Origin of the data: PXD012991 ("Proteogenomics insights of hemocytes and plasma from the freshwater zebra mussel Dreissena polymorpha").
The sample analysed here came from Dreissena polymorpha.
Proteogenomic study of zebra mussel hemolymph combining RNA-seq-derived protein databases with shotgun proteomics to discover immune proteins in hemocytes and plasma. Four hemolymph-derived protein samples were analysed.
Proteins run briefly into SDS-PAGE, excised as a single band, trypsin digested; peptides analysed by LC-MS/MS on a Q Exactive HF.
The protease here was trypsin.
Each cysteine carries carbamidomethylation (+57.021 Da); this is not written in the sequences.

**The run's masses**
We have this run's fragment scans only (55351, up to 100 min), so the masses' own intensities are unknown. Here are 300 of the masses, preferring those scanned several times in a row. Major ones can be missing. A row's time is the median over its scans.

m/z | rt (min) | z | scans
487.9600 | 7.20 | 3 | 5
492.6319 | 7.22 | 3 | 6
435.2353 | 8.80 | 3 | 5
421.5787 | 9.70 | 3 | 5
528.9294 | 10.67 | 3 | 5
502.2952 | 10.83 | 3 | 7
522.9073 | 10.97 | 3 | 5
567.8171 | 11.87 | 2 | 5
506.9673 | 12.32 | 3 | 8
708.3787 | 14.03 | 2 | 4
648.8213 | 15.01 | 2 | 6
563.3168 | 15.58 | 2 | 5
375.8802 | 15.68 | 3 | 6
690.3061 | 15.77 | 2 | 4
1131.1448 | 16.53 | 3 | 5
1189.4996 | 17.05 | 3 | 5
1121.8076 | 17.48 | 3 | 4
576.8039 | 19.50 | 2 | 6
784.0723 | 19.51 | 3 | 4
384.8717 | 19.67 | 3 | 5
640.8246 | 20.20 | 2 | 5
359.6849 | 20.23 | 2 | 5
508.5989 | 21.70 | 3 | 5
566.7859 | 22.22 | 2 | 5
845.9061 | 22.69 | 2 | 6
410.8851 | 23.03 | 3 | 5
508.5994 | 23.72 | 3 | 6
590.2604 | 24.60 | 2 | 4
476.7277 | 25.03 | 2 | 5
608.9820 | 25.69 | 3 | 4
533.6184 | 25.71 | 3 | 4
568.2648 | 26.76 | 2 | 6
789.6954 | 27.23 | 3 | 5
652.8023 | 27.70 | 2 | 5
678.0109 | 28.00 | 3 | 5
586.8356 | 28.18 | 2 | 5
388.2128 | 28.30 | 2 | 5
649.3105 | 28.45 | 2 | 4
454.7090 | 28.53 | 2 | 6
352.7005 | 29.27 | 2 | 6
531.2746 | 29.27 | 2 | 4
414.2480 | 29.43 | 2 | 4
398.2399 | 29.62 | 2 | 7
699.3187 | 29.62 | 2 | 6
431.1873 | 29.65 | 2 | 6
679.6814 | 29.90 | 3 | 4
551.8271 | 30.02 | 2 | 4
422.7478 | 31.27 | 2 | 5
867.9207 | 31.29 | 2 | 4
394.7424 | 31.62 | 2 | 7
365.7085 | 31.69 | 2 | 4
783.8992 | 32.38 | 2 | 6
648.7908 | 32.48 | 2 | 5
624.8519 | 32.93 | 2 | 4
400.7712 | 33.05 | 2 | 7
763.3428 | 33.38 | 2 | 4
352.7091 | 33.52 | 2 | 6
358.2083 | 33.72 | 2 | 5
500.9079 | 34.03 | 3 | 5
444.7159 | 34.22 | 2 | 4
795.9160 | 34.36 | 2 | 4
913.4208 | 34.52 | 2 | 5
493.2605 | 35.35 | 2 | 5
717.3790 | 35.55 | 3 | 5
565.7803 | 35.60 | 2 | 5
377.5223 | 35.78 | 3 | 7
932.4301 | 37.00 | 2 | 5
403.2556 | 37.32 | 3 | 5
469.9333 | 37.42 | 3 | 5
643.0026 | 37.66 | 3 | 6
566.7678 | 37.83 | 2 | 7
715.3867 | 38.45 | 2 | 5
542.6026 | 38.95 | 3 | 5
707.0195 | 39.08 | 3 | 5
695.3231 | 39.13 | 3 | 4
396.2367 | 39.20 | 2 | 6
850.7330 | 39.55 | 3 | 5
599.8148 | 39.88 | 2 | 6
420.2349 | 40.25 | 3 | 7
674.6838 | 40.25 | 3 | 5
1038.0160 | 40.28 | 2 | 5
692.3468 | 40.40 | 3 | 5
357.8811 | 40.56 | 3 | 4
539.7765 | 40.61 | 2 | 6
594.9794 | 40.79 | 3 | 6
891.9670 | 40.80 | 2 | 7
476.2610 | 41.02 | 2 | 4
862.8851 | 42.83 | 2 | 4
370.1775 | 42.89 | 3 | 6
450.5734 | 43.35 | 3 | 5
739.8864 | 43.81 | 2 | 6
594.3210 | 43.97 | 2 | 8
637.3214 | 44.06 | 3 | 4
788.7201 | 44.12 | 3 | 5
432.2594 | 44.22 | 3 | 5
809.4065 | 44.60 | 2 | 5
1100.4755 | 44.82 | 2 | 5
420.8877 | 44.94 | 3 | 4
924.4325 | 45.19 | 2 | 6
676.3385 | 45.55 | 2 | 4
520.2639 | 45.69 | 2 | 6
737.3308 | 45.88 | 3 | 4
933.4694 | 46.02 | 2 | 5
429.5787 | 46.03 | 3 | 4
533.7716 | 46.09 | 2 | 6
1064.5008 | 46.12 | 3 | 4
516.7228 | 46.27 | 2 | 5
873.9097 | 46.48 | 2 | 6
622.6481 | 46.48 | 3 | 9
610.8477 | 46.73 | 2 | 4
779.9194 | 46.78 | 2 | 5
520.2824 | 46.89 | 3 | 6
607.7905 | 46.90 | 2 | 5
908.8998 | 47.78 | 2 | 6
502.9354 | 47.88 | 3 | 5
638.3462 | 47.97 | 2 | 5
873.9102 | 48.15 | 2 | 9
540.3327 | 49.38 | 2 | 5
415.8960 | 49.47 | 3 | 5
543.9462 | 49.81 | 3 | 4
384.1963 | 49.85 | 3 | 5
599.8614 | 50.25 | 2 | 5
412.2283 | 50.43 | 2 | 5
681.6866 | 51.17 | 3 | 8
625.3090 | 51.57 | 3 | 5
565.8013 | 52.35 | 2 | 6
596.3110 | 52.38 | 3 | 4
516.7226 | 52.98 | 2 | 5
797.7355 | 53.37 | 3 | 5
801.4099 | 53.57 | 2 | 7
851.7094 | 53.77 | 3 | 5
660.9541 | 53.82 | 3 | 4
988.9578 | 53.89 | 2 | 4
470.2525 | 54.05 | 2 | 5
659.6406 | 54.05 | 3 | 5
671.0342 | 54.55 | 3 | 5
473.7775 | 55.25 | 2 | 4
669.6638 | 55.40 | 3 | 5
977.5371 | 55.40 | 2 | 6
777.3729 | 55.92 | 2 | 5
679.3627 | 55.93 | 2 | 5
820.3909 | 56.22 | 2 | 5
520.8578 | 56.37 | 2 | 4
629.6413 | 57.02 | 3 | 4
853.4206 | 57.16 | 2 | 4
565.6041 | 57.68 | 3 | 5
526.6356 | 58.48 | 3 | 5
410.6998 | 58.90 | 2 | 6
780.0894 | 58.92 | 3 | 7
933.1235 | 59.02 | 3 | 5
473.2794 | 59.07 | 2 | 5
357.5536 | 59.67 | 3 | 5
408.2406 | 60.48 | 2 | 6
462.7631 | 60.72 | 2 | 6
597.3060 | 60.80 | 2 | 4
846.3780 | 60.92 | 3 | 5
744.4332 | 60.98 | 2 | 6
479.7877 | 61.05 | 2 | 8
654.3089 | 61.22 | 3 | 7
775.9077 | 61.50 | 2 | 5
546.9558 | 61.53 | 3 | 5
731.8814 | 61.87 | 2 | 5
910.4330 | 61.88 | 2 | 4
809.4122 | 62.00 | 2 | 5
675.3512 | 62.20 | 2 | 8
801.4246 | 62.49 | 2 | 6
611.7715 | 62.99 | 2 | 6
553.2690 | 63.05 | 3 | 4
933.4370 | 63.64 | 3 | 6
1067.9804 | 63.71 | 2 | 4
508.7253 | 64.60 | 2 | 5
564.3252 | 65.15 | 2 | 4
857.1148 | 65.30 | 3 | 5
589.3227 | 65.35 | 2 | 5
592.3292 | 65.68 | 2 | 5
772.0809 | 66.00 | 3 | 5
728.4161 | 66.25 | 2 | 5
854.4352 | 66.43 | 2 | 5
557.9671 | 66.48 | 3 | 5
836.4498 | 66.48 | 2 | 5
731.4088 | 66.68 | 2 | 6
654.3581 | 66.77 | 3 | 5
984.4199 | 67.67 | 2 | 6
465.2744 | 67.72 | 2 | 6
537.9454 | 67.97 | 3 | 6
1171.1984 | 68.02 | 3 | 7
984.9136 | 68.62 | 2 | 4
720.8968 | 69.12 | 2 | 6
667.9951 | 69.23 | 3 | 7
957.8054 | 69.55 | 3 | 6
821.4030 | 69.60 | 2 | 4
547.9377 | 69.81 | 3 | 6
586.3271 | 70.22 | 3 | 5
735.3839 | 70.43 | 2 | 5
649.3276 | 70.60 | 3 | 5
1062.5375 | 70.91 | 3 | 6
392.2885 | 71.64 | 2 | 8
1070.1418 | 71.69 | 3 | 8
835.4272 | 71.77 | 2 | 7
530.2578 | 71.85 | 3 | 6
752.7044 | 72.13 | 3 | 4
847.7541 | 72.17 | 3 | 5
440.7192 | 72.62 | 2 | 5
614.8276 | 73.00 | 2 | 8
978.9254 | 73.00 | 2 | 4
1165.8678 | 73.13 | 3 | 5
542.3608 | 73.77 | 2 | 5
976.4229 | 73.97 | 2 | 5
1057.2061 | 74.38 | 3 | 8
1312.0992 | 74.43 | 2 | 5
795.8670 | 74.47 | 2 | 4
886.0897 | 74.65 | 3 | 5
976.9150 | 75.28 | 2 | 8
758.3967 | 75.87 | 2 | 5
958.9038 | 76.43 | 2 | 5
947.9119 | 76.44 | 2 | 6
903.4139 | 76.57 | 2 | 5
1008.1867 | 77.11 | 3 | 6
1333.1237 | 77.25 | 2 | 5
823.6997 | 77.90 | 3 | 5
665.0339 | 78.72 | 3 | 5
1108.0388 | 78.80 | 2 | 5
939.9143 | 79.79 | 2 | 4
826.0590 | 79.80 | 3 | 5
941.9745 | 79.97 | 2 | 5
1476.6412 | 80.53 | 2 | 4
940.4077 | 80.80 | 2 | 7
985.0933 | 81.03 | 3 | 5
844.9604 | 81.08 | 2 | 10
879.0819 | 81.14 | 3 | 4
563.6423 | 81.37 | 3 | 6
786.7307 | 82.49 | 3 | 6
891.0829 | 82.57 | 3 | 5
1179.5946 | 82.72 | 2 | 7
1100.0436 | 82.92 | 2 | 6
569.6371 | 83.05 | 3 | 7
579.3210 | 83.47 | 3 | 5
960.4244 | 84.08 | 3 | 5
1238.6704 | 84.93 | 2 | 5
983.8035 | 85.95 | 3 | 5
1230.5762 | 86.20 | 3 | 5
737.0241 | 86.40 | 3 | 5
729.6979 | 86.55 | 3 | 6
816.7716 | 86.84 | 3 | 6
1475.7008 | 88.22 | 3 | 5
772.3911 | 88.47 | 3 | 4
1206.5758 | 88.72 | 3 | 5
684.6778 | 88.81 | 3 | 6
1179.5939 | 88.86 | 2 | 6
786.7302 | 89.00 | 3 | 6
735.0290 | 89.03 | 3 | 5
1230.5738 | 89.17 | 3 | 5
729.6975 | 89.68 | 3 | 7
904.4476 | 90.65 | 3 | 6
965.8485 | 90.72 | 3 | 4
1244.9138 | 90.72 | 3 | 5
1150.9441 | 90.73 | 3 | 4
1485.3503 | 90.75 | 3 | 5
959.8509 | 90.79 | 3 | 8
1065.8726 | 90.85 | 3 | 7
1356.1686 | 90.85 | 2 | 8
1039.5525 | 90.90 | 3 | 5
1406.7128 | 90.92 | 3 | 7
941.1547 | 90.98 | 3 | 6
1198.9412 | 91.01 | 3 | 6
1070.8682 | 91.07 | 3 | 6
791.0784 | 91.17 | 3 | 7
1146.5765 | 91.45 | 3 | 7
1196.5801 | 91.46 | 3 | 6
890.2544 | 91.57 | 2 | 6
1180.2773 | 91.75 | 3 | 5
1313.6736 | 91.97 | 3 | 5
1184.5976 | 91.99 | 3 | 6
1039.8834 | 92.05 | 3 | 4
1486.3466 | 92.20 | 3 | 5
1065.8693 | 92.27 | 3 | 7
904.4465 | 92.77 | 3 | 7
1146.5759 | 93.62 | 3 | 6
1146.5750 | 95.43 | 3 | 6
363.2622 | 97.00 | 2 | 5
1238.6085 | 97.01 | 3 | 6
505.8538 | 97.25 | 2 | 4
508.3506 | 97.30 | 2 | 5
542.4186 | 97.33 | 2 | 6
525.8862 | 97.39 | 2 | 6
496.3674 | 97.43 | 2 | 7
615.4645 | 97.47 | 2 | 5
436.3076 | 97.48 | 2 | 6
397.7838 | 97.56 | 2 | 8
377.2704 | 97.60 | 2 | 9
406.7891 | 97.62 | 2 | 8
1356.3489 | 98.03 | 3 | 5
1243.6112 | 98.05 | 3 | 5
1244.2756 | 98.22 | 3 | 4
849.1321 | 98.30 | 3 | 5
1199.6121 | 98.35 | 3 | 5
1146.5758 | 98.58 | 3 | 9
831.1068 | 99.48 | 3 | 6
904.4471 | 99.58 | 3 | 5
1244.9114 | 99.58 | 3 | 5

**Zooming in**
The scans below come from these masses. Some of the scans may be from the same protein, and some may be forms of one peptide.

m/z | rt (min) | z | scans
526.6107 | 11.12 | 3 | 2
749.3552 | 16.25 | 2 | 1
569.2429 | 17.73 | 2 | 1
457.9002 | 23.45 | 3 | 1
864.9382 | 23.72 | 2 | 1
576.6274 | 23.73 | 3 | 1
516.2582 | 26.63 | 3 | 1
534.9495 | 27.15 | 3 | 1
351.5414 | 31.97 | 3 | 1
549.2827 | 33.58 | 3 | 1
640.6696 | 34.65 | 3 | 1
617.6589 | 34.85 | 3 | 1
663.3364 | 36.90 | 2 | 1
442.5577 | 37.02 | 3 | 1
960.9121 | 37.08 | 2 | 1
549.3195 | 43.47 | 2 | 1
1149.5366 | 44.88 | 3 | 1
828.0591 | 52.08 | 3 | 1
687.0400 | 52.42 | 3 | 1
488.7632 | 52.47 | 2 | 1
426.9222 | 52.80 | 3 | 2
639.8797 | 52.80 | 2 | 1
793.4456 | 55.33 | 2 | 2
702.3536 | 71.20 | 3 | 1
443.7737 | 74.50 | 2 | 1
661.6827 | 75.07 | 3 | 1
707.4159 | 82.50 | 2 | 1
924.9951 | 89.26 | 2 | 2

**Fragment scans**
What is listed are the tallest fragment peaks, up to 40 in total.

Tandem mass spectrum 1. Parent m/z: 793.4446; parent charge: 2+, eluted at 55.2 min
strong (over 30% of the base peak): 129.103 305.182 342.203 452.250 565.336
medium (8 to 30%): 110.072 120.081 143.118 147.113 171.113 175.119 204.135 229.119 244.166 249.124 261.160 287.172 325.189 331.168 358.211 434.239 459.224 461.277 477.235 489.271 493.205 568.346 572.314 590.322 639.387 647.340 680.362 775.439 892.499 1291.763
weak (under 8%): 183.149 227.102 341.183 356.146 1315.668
Matched peaks: {"129.103": "y(1)-H2O", "147.113": "y(1)", "244.166": "y(2)", "341.183": "y(3)-NH3", "358.211": "y(3)", "568.346": "y(5)"}
ID: KSTSRVIMDPLNPK (confidence 80%)

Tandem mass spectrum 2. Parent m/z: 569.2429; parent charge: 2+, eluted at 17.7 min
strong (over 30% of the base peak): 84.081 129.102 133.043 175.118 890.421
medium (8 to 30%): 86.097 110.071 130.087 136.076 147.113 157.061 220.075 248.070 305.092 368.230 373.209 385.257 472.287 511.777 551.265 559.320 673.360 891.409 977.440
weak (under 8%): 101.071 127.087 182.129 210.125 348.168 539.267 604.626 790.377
Matched peaks: {"86.097": "immonium L/I", "133.043": "a(1)", "175.118": "y(1)", "220.075": "a(2)", "248.070": "b(2)", "305.092": "b(3)", "368.230": "y(3)-NH3", "385.257": "y(3)", "472.287": "y(4)", "559.320": "y(5)", "673.360": "y(6)", "890.421": "y(8)", "977.440": "y(9)"}
ID: CSGCNSSPIR (confidence 99%)

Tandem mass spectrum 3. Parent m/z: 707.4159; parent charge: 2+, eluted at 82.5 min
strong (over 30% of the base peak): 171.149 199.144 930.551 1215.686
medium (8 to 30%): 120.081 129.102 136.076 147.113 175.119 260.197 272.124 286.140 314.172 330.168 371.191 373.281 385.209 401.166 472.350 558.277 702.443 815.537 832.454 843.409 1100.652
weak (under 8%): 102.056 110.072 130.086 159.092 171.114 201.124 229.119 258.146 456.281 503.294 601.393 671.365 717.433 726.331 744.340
Matched peaks: {"102.056": "immonium E", "129.102": "y(1)-H2O", "130.086": "y(1)-NH3", "147.113": "y(1)", "171.114": "int. GI", "171.149": "a(2)", "199.144": "b(2)", "201.124": "int. ID-CO", "229.119": "int. ID", "260.197": "y(2)", "272.124": "int. VDG", "286.140": "int. DGI", "314.172": "b(3)", "330.168": "int. DLT", "371.191": "b(4)", "373.281": "y(3)", "385.209": "int. VDGI", "401.166": "int. DGID", "472.350": "y(4)", "601.393": "y(5)", "702.443": "y(6)", "930.551": "y(8)", "1100.652": "y(10)", "1215.686": "y(11)"}
ID: VVDGIDLTEVLLK (confidence 99%)

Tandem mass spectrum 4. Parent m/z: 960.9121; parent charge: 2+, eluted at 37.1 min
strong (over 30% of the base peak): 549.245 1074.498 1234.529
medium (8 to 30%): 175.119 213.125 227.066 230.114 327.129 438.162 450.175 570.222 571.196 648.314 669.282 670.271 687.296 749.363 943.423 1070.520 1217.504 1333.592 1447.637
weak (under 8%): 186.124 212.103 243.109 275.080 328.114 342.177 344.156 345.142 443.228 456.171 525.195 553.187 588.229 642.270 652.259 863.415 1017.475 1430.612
Matched peaks: {"175.119": "y(1)", "212.103": "int. NP", "227.066": "b(2)-H2O", "230.114": "int. TQ", "243.109": "int. QN", "275.080": "int. CN", "327.129": "int. DTQ-H2O", "328.114": "b(3)-H2O", "342.177": "int. QNV", "344.156": "int. TQN", "345.142": "int. DTQ", "443.228": "int. TQNV", "450.175": "y(3)", "456.171": "b(4)-H2O", "549.245": "y(4)", "570.222": "b(5)-H2O", "571.196": "b(5)-NH3", "588.229": "b(5)", "648.314": "y(5)", "669.282": "b(6)-H2O", "670.271": "b(6)-NH3", "687.296": "b(6)", "749.363": "y(6)", "863.415": "y(7)", "943.423": "y(8)-NH3", "1074.498": "y(9)", "1217.504": "y(10)-NH3", "1234.529": "y(10)", "1333.592": "y(11)", "1430.612": "y(12)-NH3", "1447.637": "y(12)"}
ID: EDTQNVCNPNTVVCDR (confidence 99%)

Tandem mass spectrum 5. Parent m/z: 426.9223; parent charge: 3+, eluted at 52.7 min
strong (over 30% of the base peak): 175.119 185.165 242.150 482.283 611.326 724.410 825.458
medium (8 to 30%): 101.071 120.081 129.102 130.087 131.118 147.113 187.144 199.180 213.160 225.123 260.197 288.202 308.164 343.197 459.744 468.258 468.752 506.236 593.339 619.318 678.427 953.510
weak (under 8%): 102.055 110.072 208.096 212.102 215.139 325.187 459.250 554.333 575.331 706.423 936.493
Matched peaks: {"101.071": "immonium Q", "102.055": "immonium E", "110.072": "immonium H", "175.119": "y(1)", "185.165": "a(2)", "187.144": "int. TL-CO", "213.160": "b(2)", "215.139": "int. TL", "242.150": "int. LQ", "288.202": "y(2)", "325.187": "int. LQT-H2O", "343.197": "int. LQT", "468.258": "y(8)-H2O++", "468.752": "y(8)-NH3++", "482.283": "y(4)", "611.326": "y(5)", "724.410": "y(6)", "825.458": "y(7)", "936.493": "y(8)-NH3", "953.510": "y(8)"}
ID: VILQTLEGHLR (confidence 99%)

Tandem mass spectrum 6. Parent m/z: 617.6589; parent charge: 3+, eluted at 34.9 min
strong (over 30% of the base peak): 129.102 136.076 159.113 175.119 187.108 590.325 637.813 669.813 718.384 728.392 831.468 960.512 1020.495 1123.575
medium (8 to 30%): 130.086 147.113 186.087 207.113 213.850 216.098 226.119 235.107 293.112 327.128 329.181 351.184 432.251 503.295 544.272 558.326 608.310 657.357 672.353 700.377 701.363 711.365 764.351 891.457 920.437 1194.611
Matched peaks: {"136.076": "immonium Y", "175.119": "y(1)", "207.113": "int. AY-CO", "216.098": "int. SQ", "235.107": "int. AY", "293.112": "int. YE", "329.181": "b(3)", "351.184": "y(6)-NH3++", "503.295": "y(4)", "544.272": "b(5)", "590.325": "y(5)", "657.357": "b(6)", "700.377": "y(6)-H2O", "701.363": "y(6)-NH3", "711.365": "b(7)-NH3", "718.384": "y(6)", "728.392": "b(7)", "831.468": "y(7)", "891.457": "b(8)", "960.512": "y(8)", "1020.495": "b(9)", "1123.575": "y(9)", "1194.611": "y(10)"}
ID: KAESQLAYELQSAKER (confidence 99%)

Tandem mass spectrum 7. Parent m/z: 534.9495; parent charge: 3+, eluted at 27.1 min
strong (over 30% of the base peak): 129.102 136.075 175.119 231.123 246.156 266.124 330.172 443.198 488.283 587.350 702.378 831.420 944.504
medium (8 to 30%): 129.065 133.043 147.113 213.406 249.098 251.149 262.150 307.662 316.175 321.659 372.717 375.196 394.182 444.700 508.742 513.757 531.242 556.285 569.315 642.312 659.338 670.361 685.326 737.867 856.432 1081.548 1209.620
Matched peaks: {"175.119": "y(1)", "246.156": "y(2)", "251.149": "int. HI", "266.124": "int. HQ", "321.659": "b(5)-NH3++", "330.172": "b(5)++", "375.196": "y(3)", "394.182": "int. HQQ", "488.283": "y(4)", "531.242": "int. HQQH", "587.350": "y(5)", "642.312": "b(5)-NH3", "659.338": "b(5)", "702.378": "y(6)", "737.867": "y(12)++", "831.420": "y(7)", "944.504": "y(8)", "1209.620": "y(10)"}
ID: KHQQHIEDVLEAR (confidence 99%)

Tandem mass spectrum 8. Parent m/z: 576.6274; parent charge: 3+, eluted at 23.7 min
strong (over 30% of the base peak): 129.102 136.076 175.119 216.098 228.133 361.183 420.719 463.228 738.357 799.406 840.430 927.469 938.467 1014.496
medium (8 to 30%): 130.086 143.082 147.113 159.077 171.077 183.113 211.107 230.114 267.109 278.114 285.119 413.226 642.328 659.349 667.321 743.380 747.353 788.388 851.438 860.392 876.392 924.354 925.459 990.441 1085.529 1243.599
Matched peaks: {"175.119": "y(1)", "211.107": "b(2)-NH3", "228.133": "b(2)", "230.114": "int. SAA", "413.226": "y(3)", "420.719": "y(7)++", "642.328": "y(5)", "743.380": "y(6)", "840.430": "y(7)", "927.469": "y(8)", "1014.496": "y(9)", "1085.529": "y(10)", "1243.599": "y(12)"}
ID: LNTGVSAASSPTTQHTR (confidence 99%)

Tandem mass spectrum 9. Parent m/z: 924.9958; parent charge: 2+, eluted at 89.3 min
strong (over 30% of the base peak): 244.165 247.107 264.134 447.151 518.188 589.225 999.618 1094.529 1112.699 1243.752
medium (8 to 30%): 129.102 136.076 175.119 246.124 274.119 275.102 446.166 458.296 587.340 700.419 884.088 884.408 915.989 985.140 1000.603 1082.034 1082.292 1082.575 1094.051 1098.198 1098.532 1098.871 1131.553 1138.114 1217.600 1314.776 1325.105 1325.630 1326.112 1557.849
Matched peaks: {"129.102": "y(1)-H2O", "136.076": "immonium Y", "244.165": "y(2)", "264.134": "a(2)", "274.119": "b(2)-H2O", "275.102": "b(2)-NH3", "446.166": "b(4)-H2O", "447.151": "b(4)-NH3", "458.296": "y(4)", "518.188": "b(5)-NH3", "587.340": "y(5)", "589.225": "b(6)-NH3", "700.419": "y(6)", "915.989": "precursor-H2O++", "999.618": "y(9)", "1112.699": "y(10)", "1131.553": "b(11)-H2O", "1243.752": "y(11)", "1314.776": "y(12)", "1557.849": "y(15)"}
ID: QYGDAAMLSLVLETLPK (confidence 99%)

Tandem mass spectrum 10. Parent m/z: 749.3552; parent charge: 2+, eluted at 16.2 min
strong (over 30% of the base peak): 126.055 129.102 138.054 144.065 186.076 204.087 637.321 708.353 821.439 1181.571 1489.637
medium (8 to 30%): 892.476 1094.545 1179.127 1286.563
Matched peaks: {"637.321": "y(6)", "708.353": "y(7)", "821.439": "y(8)", "892.476": "y(9)", "1094.545": "y(11)", "1181.571": "y(12)"}
ID: TSQSSDALAPNGHGR (confidence 90%)

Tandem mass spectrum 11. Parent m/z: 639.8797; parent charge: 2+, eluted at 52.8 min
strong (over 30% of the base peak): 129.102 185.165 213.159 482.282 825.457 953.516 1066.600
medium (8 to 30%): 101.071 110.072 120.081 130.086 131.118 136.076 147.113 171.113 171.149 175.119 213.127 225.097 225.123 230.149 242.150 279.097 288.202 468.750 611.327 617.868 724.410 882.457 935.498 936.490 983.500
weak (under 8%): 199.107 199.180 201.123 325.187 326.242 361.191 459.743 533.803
The same neutral mass as scan 5, in a different charge state and at about the same time. Shared peaks include scan 5's b(2), y(1), y(2), y(4), y(5), y(6), y(7) and y(8).
Matched peaks: {"101.071": "immonium Q", "110.072": "immonium H", "175.119": "y(1)", "185.165": "a(2)", "213.159": "b(2)", "242.150": "int. LQ", "288.202": "y(2)", "326.242": "b(3)", "468.750": "y(8)-NH3++", "482.282": "y(4)", "533.803": "y(9)++", "611.327": "y(5)", "724.410": "y(6)", "825.457": "y(7)", "935.498": "y(8)-H2O", "936.490": "y(8)-NH3", "953.516": "y(8)", "1066.600": "y(9)"}
ID: VILQTLEGHLR (confidence 99%)

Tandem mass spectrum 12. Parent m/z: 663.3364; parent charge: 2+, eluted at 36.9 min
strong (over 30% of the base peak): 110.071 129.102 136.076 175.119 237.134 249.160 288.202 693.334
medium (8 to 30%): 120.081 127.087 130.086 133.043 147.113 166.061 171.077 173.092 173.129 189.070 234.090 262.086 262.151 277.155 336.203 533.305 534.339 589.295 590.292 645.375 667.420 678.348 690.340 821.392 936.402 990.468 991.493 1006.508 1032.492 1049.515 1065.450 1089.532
Matched peaks: {"110.071": "immonium H", "175.119": "y(1)", "237.134": "b(2)", "336.203": "b(3)", "590.292": "y(5)", "990.468": "y(8)", "1089.532": "y(9)"}
ID: VHVVWDTGQER (confidence 90%)

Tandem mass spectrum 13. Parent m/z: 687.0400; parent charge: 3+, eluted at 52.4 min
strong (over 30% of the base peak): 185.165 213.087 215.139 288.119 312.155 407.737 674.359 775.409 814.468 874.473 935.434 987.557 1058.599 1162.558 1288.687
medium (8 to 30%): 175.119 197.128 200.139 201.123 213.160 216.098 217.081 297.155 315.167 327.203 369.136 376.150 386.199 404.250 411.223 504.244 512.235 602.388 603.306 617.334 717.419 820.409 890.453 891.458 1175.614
Matched peaks: {"215.139": "a(2)", "288.119": "int. SEA", "312.155": "b(3)-H2O", "376.150": "int. PDY", "404.250": "y(3)", "407.737": "y(7)++", "411.223": "int. VPDV", "504.244": "int. KPDY", "512.235": "b(5)-H2O", "602.388": "y(5)", "717.419": "y(6)", "814.468": "y(7)", "1058.599": "y(9)-H2O", "1288.687": "y(11)"}
ID: ELSEAIKPDYVPDVVKEK (confidence 90%)
Probably co-isolated: NTVALVTGGASGLGR (2+, m/z 686.88): y(1) 175.119, b(2) 216.098, b(3) 315.167, y(7) 617.334, y(8) 674.359, y(9) 775.409, y(10) 874.473, y(11) 987.557

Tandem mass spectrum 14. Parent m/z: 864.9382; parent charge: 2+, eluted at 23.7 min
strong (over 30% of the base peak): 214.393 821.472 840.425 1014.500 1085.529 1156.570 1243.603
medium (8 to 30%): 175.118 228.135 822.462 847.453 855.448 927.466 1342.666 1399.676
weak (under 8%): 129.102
Matched peaks: {"175.118": "y(1)", "228.135": "b(2)", "840.425": "y(7)", "855.448": "precursor-H2O++", "927.466": "y(8)", "1014.500": "y(9)", "1085.529": "y(10)", "1156.570": "y(11)", "1243.603": "y(12)", "1342.666": "y(13)", "1399.676": "y(14)"}
ID: LNTGVSAASSPTTQHTR isolated at M+1 (confidence 99%)

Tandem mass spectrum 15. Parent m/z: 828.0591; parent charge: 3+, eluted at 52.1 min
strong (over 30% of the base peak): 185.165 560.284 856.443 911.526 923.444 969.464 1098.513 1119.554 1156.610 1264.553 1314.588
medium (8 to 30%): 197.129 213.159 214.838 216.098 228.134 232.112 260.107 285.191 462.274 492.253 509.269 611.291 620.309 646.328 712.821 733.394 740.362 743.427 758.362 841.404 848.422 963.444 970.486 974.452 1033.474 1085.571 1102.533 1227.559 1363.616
Matched peaks: {"492.253": "b(5)", "509.269": "y(4)", "560.284": "y(9)++", "611.291": "int. PVNYH", "620.309": "b(6)", "646.328": "y(5)", "733.394": "b(7)", "758.362": "int. PVNYHF", "848.422": "b(8)", "923.444": "y(7)", "963.444": "b(9)", "1102.533": "y(9)-NH3", "1119.554": "y(9)", "1264.553": "b(12)", "1363.616": "b(13)"}
ID: GPSHIQLDDGEDVPVNYHFNTK (confidence 90%)

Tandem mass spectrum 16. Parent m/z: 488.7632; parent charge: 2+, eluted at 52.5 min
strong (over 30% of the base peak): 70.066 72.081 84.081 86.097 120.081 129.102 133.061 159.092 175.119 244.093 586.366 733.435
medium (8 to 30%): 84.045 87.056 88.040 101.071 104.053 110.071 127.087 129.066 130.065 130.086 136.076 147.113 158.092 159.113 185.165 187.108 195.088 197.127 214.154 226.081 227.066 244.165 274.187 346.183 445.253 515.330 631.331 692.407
Matched peaks: {"72.081": "immonium V", "84.045": "immonium Q-NH3", "86.097": "immonium L/I", "88.040": "a(1)", "101.071": "immonium Q", "120.081": "immonium F", "158.092": "y(1)-NH3", "175.119": "y(1)", "226.081": "b(2)-H2O", "227.066": "b(2)-NH3", "244.093": "b(2)", "274.187": "y(2)", "515.330": "y(4)", "586.366": "y(5)", "733.435": "y(6)"}
ID: DQFAQLVR (confidence 99%)

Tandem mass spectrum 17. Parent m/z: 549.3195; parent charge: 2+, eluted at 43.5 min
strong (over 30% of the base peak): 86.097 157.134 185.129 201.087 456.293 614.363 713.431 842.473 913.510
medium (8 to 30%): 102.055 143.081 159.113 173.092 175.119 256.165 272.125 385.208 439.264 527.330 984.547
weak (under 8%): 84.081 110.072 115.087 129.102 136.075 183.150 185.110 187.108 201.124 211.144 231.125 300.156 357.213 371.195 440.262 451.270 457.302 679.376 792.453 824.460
Matched peaks: {"86.097": "immonium L/I", "102.055": "immonium E", "115.087": "int. AA-CO", "143.081": "int. AA", "157.134": "a(2)", "159.113": "int. VS-CO", "173.092": "int. AE-CO", "175.119": "y(1)", "183.150": "int. PL-CO", "185.129": "b(2)", "187.108": "int. VS", "201.087": "int. AE", "211.144": "int. PL", "256.165": "b(3)", "272.125": "int. AAE", "300.156": "int. AEV", "357.213": "a(4)", "371.195": "int. AAEV", "385.208": "b(4)", "439.264": "y(4)-NH3", "456.293": "y(4)", "527.330": "y(5)", "614.363": "y(6)", "713.431": "y(7)", "824.460": "y(8)-H2O", "842.473": "y(8)", "913.510": "y(9)", "984.547": "y(10)"}
ID: IAAEVSAPLAR (confidence 99%)

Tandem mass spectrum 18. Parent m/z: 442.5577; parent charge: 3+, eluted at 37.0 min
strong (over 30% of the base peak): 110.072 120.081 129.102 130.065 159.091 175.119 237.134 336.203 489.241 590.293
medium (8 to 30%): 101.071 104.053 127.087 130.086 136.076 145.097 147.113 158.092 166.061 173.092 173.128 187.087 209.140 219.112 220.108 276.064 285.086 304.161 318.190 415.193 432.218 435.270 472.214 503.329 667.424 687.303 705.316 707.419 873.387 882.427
Same neutral mass as scan 12, in a different charge state and at about the same time. The peaks in common include that scan's b(2), b(3), y(1) and y(5).
Matched peaks: {"101.071": "immonium Q", "110.072": "immonium H", "158.092": "y(1)-NH3", "159.091": "immonium W", "175.119": "y(1)", "209.140": "a(2)", "237.134": "b(2)", "304.161": "y(2)", "318.190": "b(3)-H2O", "336.203": "b(3)", "415.193": "y(3)-NH3", "432.218": "y(3)", "435.270": "b(4)", "472.214": "y(4)-NH3", "489.241": "y(4)", "590.293": "y(5)", "687.303": "y(6)-H2O", "705.316": "y(6)", "873.387": "y(7)-H2O"}
ID: VHVVWDTGQER (confidence 99%)

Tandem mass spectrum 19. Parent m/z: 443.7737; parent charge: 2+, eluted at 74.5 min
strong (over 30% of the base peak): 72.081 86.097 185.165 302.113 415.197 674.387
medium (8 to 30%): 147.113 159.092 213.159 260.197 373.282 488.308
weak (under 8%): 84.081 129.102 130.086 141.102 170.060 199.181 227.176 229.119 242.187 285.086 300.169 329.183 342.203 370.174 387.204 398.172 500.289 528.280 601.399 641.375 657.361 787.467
Matched peaks: {"72.081": "immonium V", "84.081": "immonium K-NH3", "86.097": "immonium L/I", "129.102": "y(1)-H2O", "130.086": "y(1)-NH3", "147.113": "y(1)", "159.092": "immonium W", "185.165": "a(2)", "199.181": "int. LI-CO", "213.159": "b(2)", "227.176": "int. LI", "229.119": "int. DL", "242.187": "y(2)-H2O", "260.197": "y(2)", "300.169": "int. IW", "302.113": "int. WD", "329.183": "y(5)-NH3++", "342.203": "int. DLI", "373.282": "y(3)", "415.197": "int. IWD", "488.308": "y(4)", "528.280": "int. IWDL", "657.361": "y(5)-NH3", "674.387": "y(5)", "787.467": "y(6)"}
ID: VIWDLIK (confidence 99%)

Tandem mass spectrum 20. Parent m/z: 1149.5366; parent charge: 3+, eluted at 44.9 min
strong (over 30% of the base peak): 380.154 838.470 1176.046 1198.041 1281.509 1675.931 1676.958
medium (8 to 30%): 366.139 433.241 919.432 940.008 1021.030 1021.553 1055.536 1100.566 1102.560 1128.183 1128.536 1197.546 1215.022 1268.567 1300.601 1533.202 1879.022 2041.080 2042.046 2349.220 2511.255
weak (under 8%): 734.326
Matched peaks: no ion series assigned
ID: not identified

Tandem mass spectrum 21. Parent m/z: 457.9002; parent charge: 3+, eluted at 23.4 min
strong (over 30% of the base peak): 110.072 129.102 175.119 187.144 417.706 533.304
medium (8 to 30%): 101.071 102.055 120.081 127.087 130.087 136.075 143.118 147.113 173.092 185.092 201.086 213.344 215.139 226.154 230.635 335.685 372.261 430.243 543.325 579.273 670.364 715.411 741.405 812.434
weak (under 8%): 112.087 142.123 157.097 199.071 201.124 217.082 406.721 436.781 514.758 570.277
Matched peaks: {"102.055": "immonium E", "110.072": "immonium H", "112.087": "immonium R-NH3", "173.092": "int. EA-CO", "175.119": "y(1)", "187.144": "a(2)", "199.071": "int. ES-H2O", "201.086": "int. EA", "201.124": "int. TV", "215.139": "b(2)", "217.082": "int. ES", "335.685": "y(6)++", "406.721": "y(8)++", "514.758": "y(10)++", "533.304": "y(5)", "570.277": "y(11)-H2O++", "579.273": "y(11)++", "670.364": "y(6)", "741.405": "y(7)", "812.434": "y(8)"}
ID: TIESEAAHGTVTR (confidence 99%)

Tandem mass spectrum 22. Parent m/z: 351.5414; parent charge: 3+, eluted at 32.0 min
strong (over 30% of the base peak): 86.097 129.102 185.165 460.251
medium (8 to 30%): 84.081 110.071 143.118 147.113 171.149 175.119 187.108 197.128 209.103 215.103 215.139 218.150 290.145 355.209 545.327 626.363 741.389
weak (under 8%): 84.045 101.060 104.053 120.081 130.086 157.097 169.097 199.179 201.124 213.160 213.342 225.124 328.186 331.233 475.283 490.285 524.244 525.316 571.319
Matched peaks: {"84.081": "immonium K-NH3", "86.097": "immonium L/I", "110.071": "immonium H", "129.102": "y(1)-H2O", "130.086": "y(1)-NH3", "147.113": "y(1)", "185.165": "a(2)", "187.108": "int. VD-CO", "201.124": "y(2)-NH3", "209.103": "int. HA", "213.160": "b(2)", "215.103": "int. VD", "218.150": "y(2)", "355.209": "y(3)", "525.316": "y(5)", "626.363": "y(6)", "741.389": "y(7)"}
ID: LVVDTGIHAK (confidence 99%)

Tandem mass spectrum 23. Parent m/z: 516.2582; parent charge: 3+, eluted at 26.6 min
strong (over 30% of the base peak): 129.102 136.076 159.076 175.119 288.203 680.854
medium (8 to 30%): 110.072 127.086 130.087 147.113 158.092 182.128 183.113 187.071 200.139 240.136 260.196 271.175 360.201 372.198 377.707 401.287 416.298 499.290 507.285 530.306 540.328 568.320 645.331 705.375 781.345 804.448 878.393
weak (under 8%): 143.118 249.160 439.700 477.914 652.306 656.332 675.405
Matched peaks: {"158.092": "y(1)-NH3", "159.076": "a(2)", "175.119": "y(1)", "187.071": "b(2)", "200.139": "y(3)-NH3++", "271.175": "y(2)-NH3", "288.203": "y(2)", "416.298": "y(3)", "477.914": "y(12)+++", "680.854": "y(11)++", "705.375": "y(5)"}
ID: DAGIREAECEKLR (confidence 90%)

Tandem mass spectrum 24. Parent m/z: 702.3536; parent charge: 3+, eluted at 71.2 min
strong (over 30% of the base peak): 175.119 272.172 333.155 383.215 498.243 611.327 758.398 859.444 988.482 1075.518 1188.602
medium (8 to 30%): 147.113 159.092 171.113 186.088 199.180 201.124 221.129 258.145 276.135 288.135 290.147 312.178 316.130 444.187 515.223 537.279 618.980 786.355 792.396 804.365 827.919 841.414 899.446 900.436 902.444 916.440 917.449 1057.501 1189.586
Matched peaks: {"171.113": "int. GL", "175.119": "y(1)", "186.088": "b(2)", "201.124": "int. LS", "258.145": "int. SGL", "276.135": "int. FQ", "312.178": "y(2)", "316.130": "b(3)-NH3", "333.155": "b(3)", "383.215": "y(3)", "444.187": "b(4)-NH3", "498.243": "y(4)", "515.223": "b(5)-NH3", "611.327": "y(5)", "758.398": "y(6)", "786.355": "b(8)-H2O", "804.365": "b(8)", "859.444": "y(7)", "899.446": "b(9)-H2O", "917.449": "b(9)", "988.482": "y(8)", "1057.501": "y(9)-H2O", "1075.518": "y(9)", "1188.602": "y(10)"}
ID: QGFQAQSGLLSETFLDAHR (confidence 99%)

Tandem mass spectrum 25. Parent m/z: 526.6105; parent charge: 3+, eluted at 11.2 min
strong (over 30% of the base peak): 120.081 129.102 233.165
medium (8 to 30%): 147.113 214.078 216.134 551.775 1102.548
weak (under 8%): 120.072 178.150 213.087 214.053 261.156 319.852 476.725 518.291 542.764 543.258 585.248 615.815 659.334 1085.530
Matched peaks: {"120.081": "immonium F", "129.102": "y(1)-H2O", "147.113": "y(1)", "213.087": "int. PD", "216.134": "int. SK", "233.165": "a(2)", "261.156": "b(2)", "518.291": "y(4)", "542.764": "y(9)-H2O++", "543.258": "y(9)-NH3++", "551.775": "y(9)++", "585.248": "int. PDEDK", "615.815": "y(10)++", "659.334": "b(11)++", "1102.548": "y(9)"}
ID: FISKPDEDKKENK (confidence 99%)

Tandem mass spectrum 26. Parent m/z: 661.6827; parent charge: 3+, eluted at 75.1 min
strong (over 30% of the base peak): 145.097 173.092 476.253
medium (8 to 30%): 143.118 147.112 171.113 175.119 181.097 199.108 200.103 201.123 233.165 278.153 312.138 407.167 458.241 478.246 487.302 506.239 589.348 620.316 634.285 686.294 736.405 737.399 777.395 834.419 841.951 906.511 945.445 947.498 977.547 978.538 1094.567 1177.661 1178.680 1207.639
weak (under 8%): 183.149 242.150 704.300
Matched peaks: {"143.118": "int. GI-CO", "145.097": "a(2)", "147.112": "y(1)", "171.113": "int. GI", "173.092": "b(2)", "181.097": "y(3)-H2O++", "199.108": "int. PT", "200.103": "int. AQ", "201.123": "int. SI", "242.150": "int. IAG", "278.153": "y(2)", "407.167": "int. PGDH", "458.241": "y(4)-H2O", "476.253": "y(4)", "506.239": "int. PGDHV", "736.405": "y(6)", "841.951": "y(16)++", "906.511": "y(8)", "977.547": "y(9)", "1177.661": "y(11)"}
ID: TAQPGDHVSIAGIFLPTMK (confidence 99%)

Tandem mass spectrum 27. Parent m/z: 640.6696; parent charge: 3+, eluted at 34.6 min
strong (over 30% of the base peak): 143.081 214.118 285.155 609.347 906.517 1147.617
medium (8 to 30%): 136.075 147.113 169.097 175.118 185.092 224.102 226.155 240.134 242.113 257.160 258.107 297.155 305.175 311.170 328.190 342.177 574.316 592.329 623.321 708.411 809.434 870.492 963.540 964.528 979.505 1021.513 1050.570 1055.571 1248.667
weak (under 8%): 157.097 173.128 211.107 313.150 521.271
Matched peaks: {"143.081": "b(2)", "157.097": "int. PS-CO", "175.118": "y(1)", "185.092": "int. PS", "214.118": "b(3)", "224.102": "int. PSG-H2O", "242.113": "int. PSG", "257.160": "a(4)", "285.155": "b(4)", "305.175": "y(5)++", "574.316": "y(11)++", "592.329": "y(5)-NH3", "609.347": "y(5)", "708.411": "y(6)", "906.517": "y(8)", "963.540": "y(9)", "1050.570": "y(10)", "1147.617": "y(11)", "1248.667": "y(12)"}
ID: AAAAAGGTTTPSGPTVPSHLR (confidence 99%)

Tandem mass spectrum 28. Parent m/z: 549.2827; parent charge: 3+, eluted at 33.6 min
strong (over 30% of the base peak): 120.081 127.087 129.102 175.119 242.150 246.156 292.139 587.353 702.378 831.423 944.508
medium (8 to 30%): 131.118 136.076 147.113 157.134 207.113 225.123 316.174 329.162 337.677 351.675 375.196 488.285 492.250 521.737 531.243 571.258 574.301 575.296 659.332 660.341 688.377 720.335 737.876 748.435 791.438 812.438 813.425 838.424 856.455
Matched peaks: {"175.119": "y(1)", "246.156": "y(2)", "292.139": "b(2)-NH3", "351.675": "b(5)++", "375.196": "y(3)", "488.285": "y(4)", "492.250": "y(12)+++", "521.737": "b(8)-NH3++", "531.243": "int. HQQH", "587.353": "y(5)", "660.341": "y(11)-H2O++", "702.378": "y(6)", "737.876": "y(12)++", "831.423": "y(7)", "944.508": "y(8)"}
ID: K[Carbamyl]HQQHIEDVLEAR (confidence 45%); or [Carbamyl]-KHQQHIEDVLEAR (confidence 40%)

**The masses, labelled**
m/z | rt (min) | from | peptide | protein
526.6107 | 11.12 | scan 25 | FISKPDEDKKENK | RING-type E3 ubiquitin transferase (A0A9D4MPV5)
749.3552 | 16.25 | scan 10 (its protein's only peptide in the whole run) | TSQSSDALAPNGHGR | Synaptogyrin (A0A9D4RL96) (rests on one peptide)
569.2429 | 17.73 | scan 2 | CSGCNSSPIR | RING-type E3 ubiquitin transferase (A0A9D4MPV5)
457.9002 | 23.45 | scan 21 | TIESEAAHGTVTR | Isocitrate dehydrogenase [NADP] (A0A9D4R7W7)
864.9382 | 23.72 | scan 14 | LNTGVSAASSPTTQHTR isolated at M+1 | CUE domain-containing protein (A0A9D4J1S7)
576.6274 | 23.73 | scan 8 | LNTGVSAASSPTTQHTR | CUE domain-containing protein (A0A9D4J1S7)
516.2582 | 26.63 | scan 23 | DAGIREAECEKLR | Band 7 domain-containing protein (A0A9D4RZP2)
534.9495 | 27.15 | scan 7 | KHQQHIEDVLEAR | Uncharacterized protein (A0A9D4N6X1)
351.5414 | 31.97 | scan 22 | LVVDTGIHAK | Uncharacterized protein (A0A9D4ERV6)
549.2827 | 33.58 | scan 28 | K[Carbamyl]HQQHIEDVLEAR (site uncertain) | Uncharacterized protein (A0A9D4N6X1)
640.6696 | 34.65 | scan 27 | AAAAAGGTTTPSGPTVPSHLR | Protein CDV3 homolog (A0A9D4BLX9)
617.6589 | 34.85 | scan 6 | KAESQLAYELQSAKER | Band 7 domain-containing protein (A0A9D4RZP2)
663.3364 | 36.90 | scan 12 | VHVVWDTGQER | RING-type E3 ubiquitin transferase (A0A9D4MPV5)
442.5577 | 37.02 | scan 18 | VHVVWDTGQER | RING-type E3 ubiquitin transferase (A0A9D4MPV5)
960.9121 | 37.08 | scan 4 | EDTQNVCNPNTVVCDR | Secreted protein (A0A9D4J0V7)
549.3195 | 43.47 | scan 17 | IAAEVSAPLAR | Band 7 domain-containing protein (A0A9D4RZP2)
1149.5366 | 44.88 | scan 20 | unlabelled | -
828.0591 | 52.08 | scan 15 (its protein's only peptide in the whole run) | GPSHIQLDDGEDVPVNYHFNTK | Uncharacterized protein (A0A9D4NLN2) (rests on one peptide)
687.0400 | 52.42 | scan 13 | ELSEAIKPDYVPDVVKEK | Beta-ureidopropionase (A0A9D4RQZ1)
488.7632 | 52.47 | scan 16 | DQFAQLVR | Band 7 domain-containing protein (A0A9D4RZP2)
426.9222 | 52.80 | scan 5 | VILQTLEGHLR | Band 7 domain-containing protein (A0A9D4RZP2)
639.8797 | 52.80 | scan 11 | VILQTLEGHLR | Band 7 domain-containing protein (A0A9D4RZP2)
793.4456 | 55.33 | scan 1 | KSTSRVIMDPLNPK (uncertain) | -
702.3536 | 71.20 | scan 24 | QGFQAQSGLLSETFLDAHR | MCM7
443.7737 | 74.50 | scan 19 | VIWDLIK | Isocitrate dehydrogenase [NADP] (A0A9D4R7W7)
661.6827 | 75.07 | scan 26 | TAQPGDHVSIAGIFLPTMK | MCM7
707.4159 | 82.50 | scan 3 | VVDGIDLTEVLLK | N-acetylgalactosamine-6-sulfatase (A0A9D4E895)
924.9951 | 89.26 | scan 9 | QYGDAAMLSLVLETLPK | Band 7 domain-containing protein (A0A9D4RZP2)

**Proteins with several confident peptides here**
- Scans 2, 12, 18 and 25: 3 peptides of RING-type E3 ubiquitin transferase (DPMN_004161, A0A9D4MPV5). These scans cover residues 96-106, 134-143 and 447-459 of its 498 residues.
- Scans 5, 6, 9, 11, 16, 17 and 23: 6 peptides of Band 7 domain-containing protein (DPMN_008457, A0A9D4RZP2). These scans cover residues 102-112, 128-135, 189-201, 234-249 and 350-377 of its 425 residues.
- Scans 19 and 21: 2 peptides of Isocitrate dehydrogenase [NADP] (DPMN_100112, A0A9D4R7W7). These scans cover residues 9-15 and 290-302 of its 399 residues.
- Scans 24 and 26: 2 peptides of DNA replication licensing factor MCM7 (MCM7, A0A9D4FU75). These scans cover residues 266-303 of its 722 residues.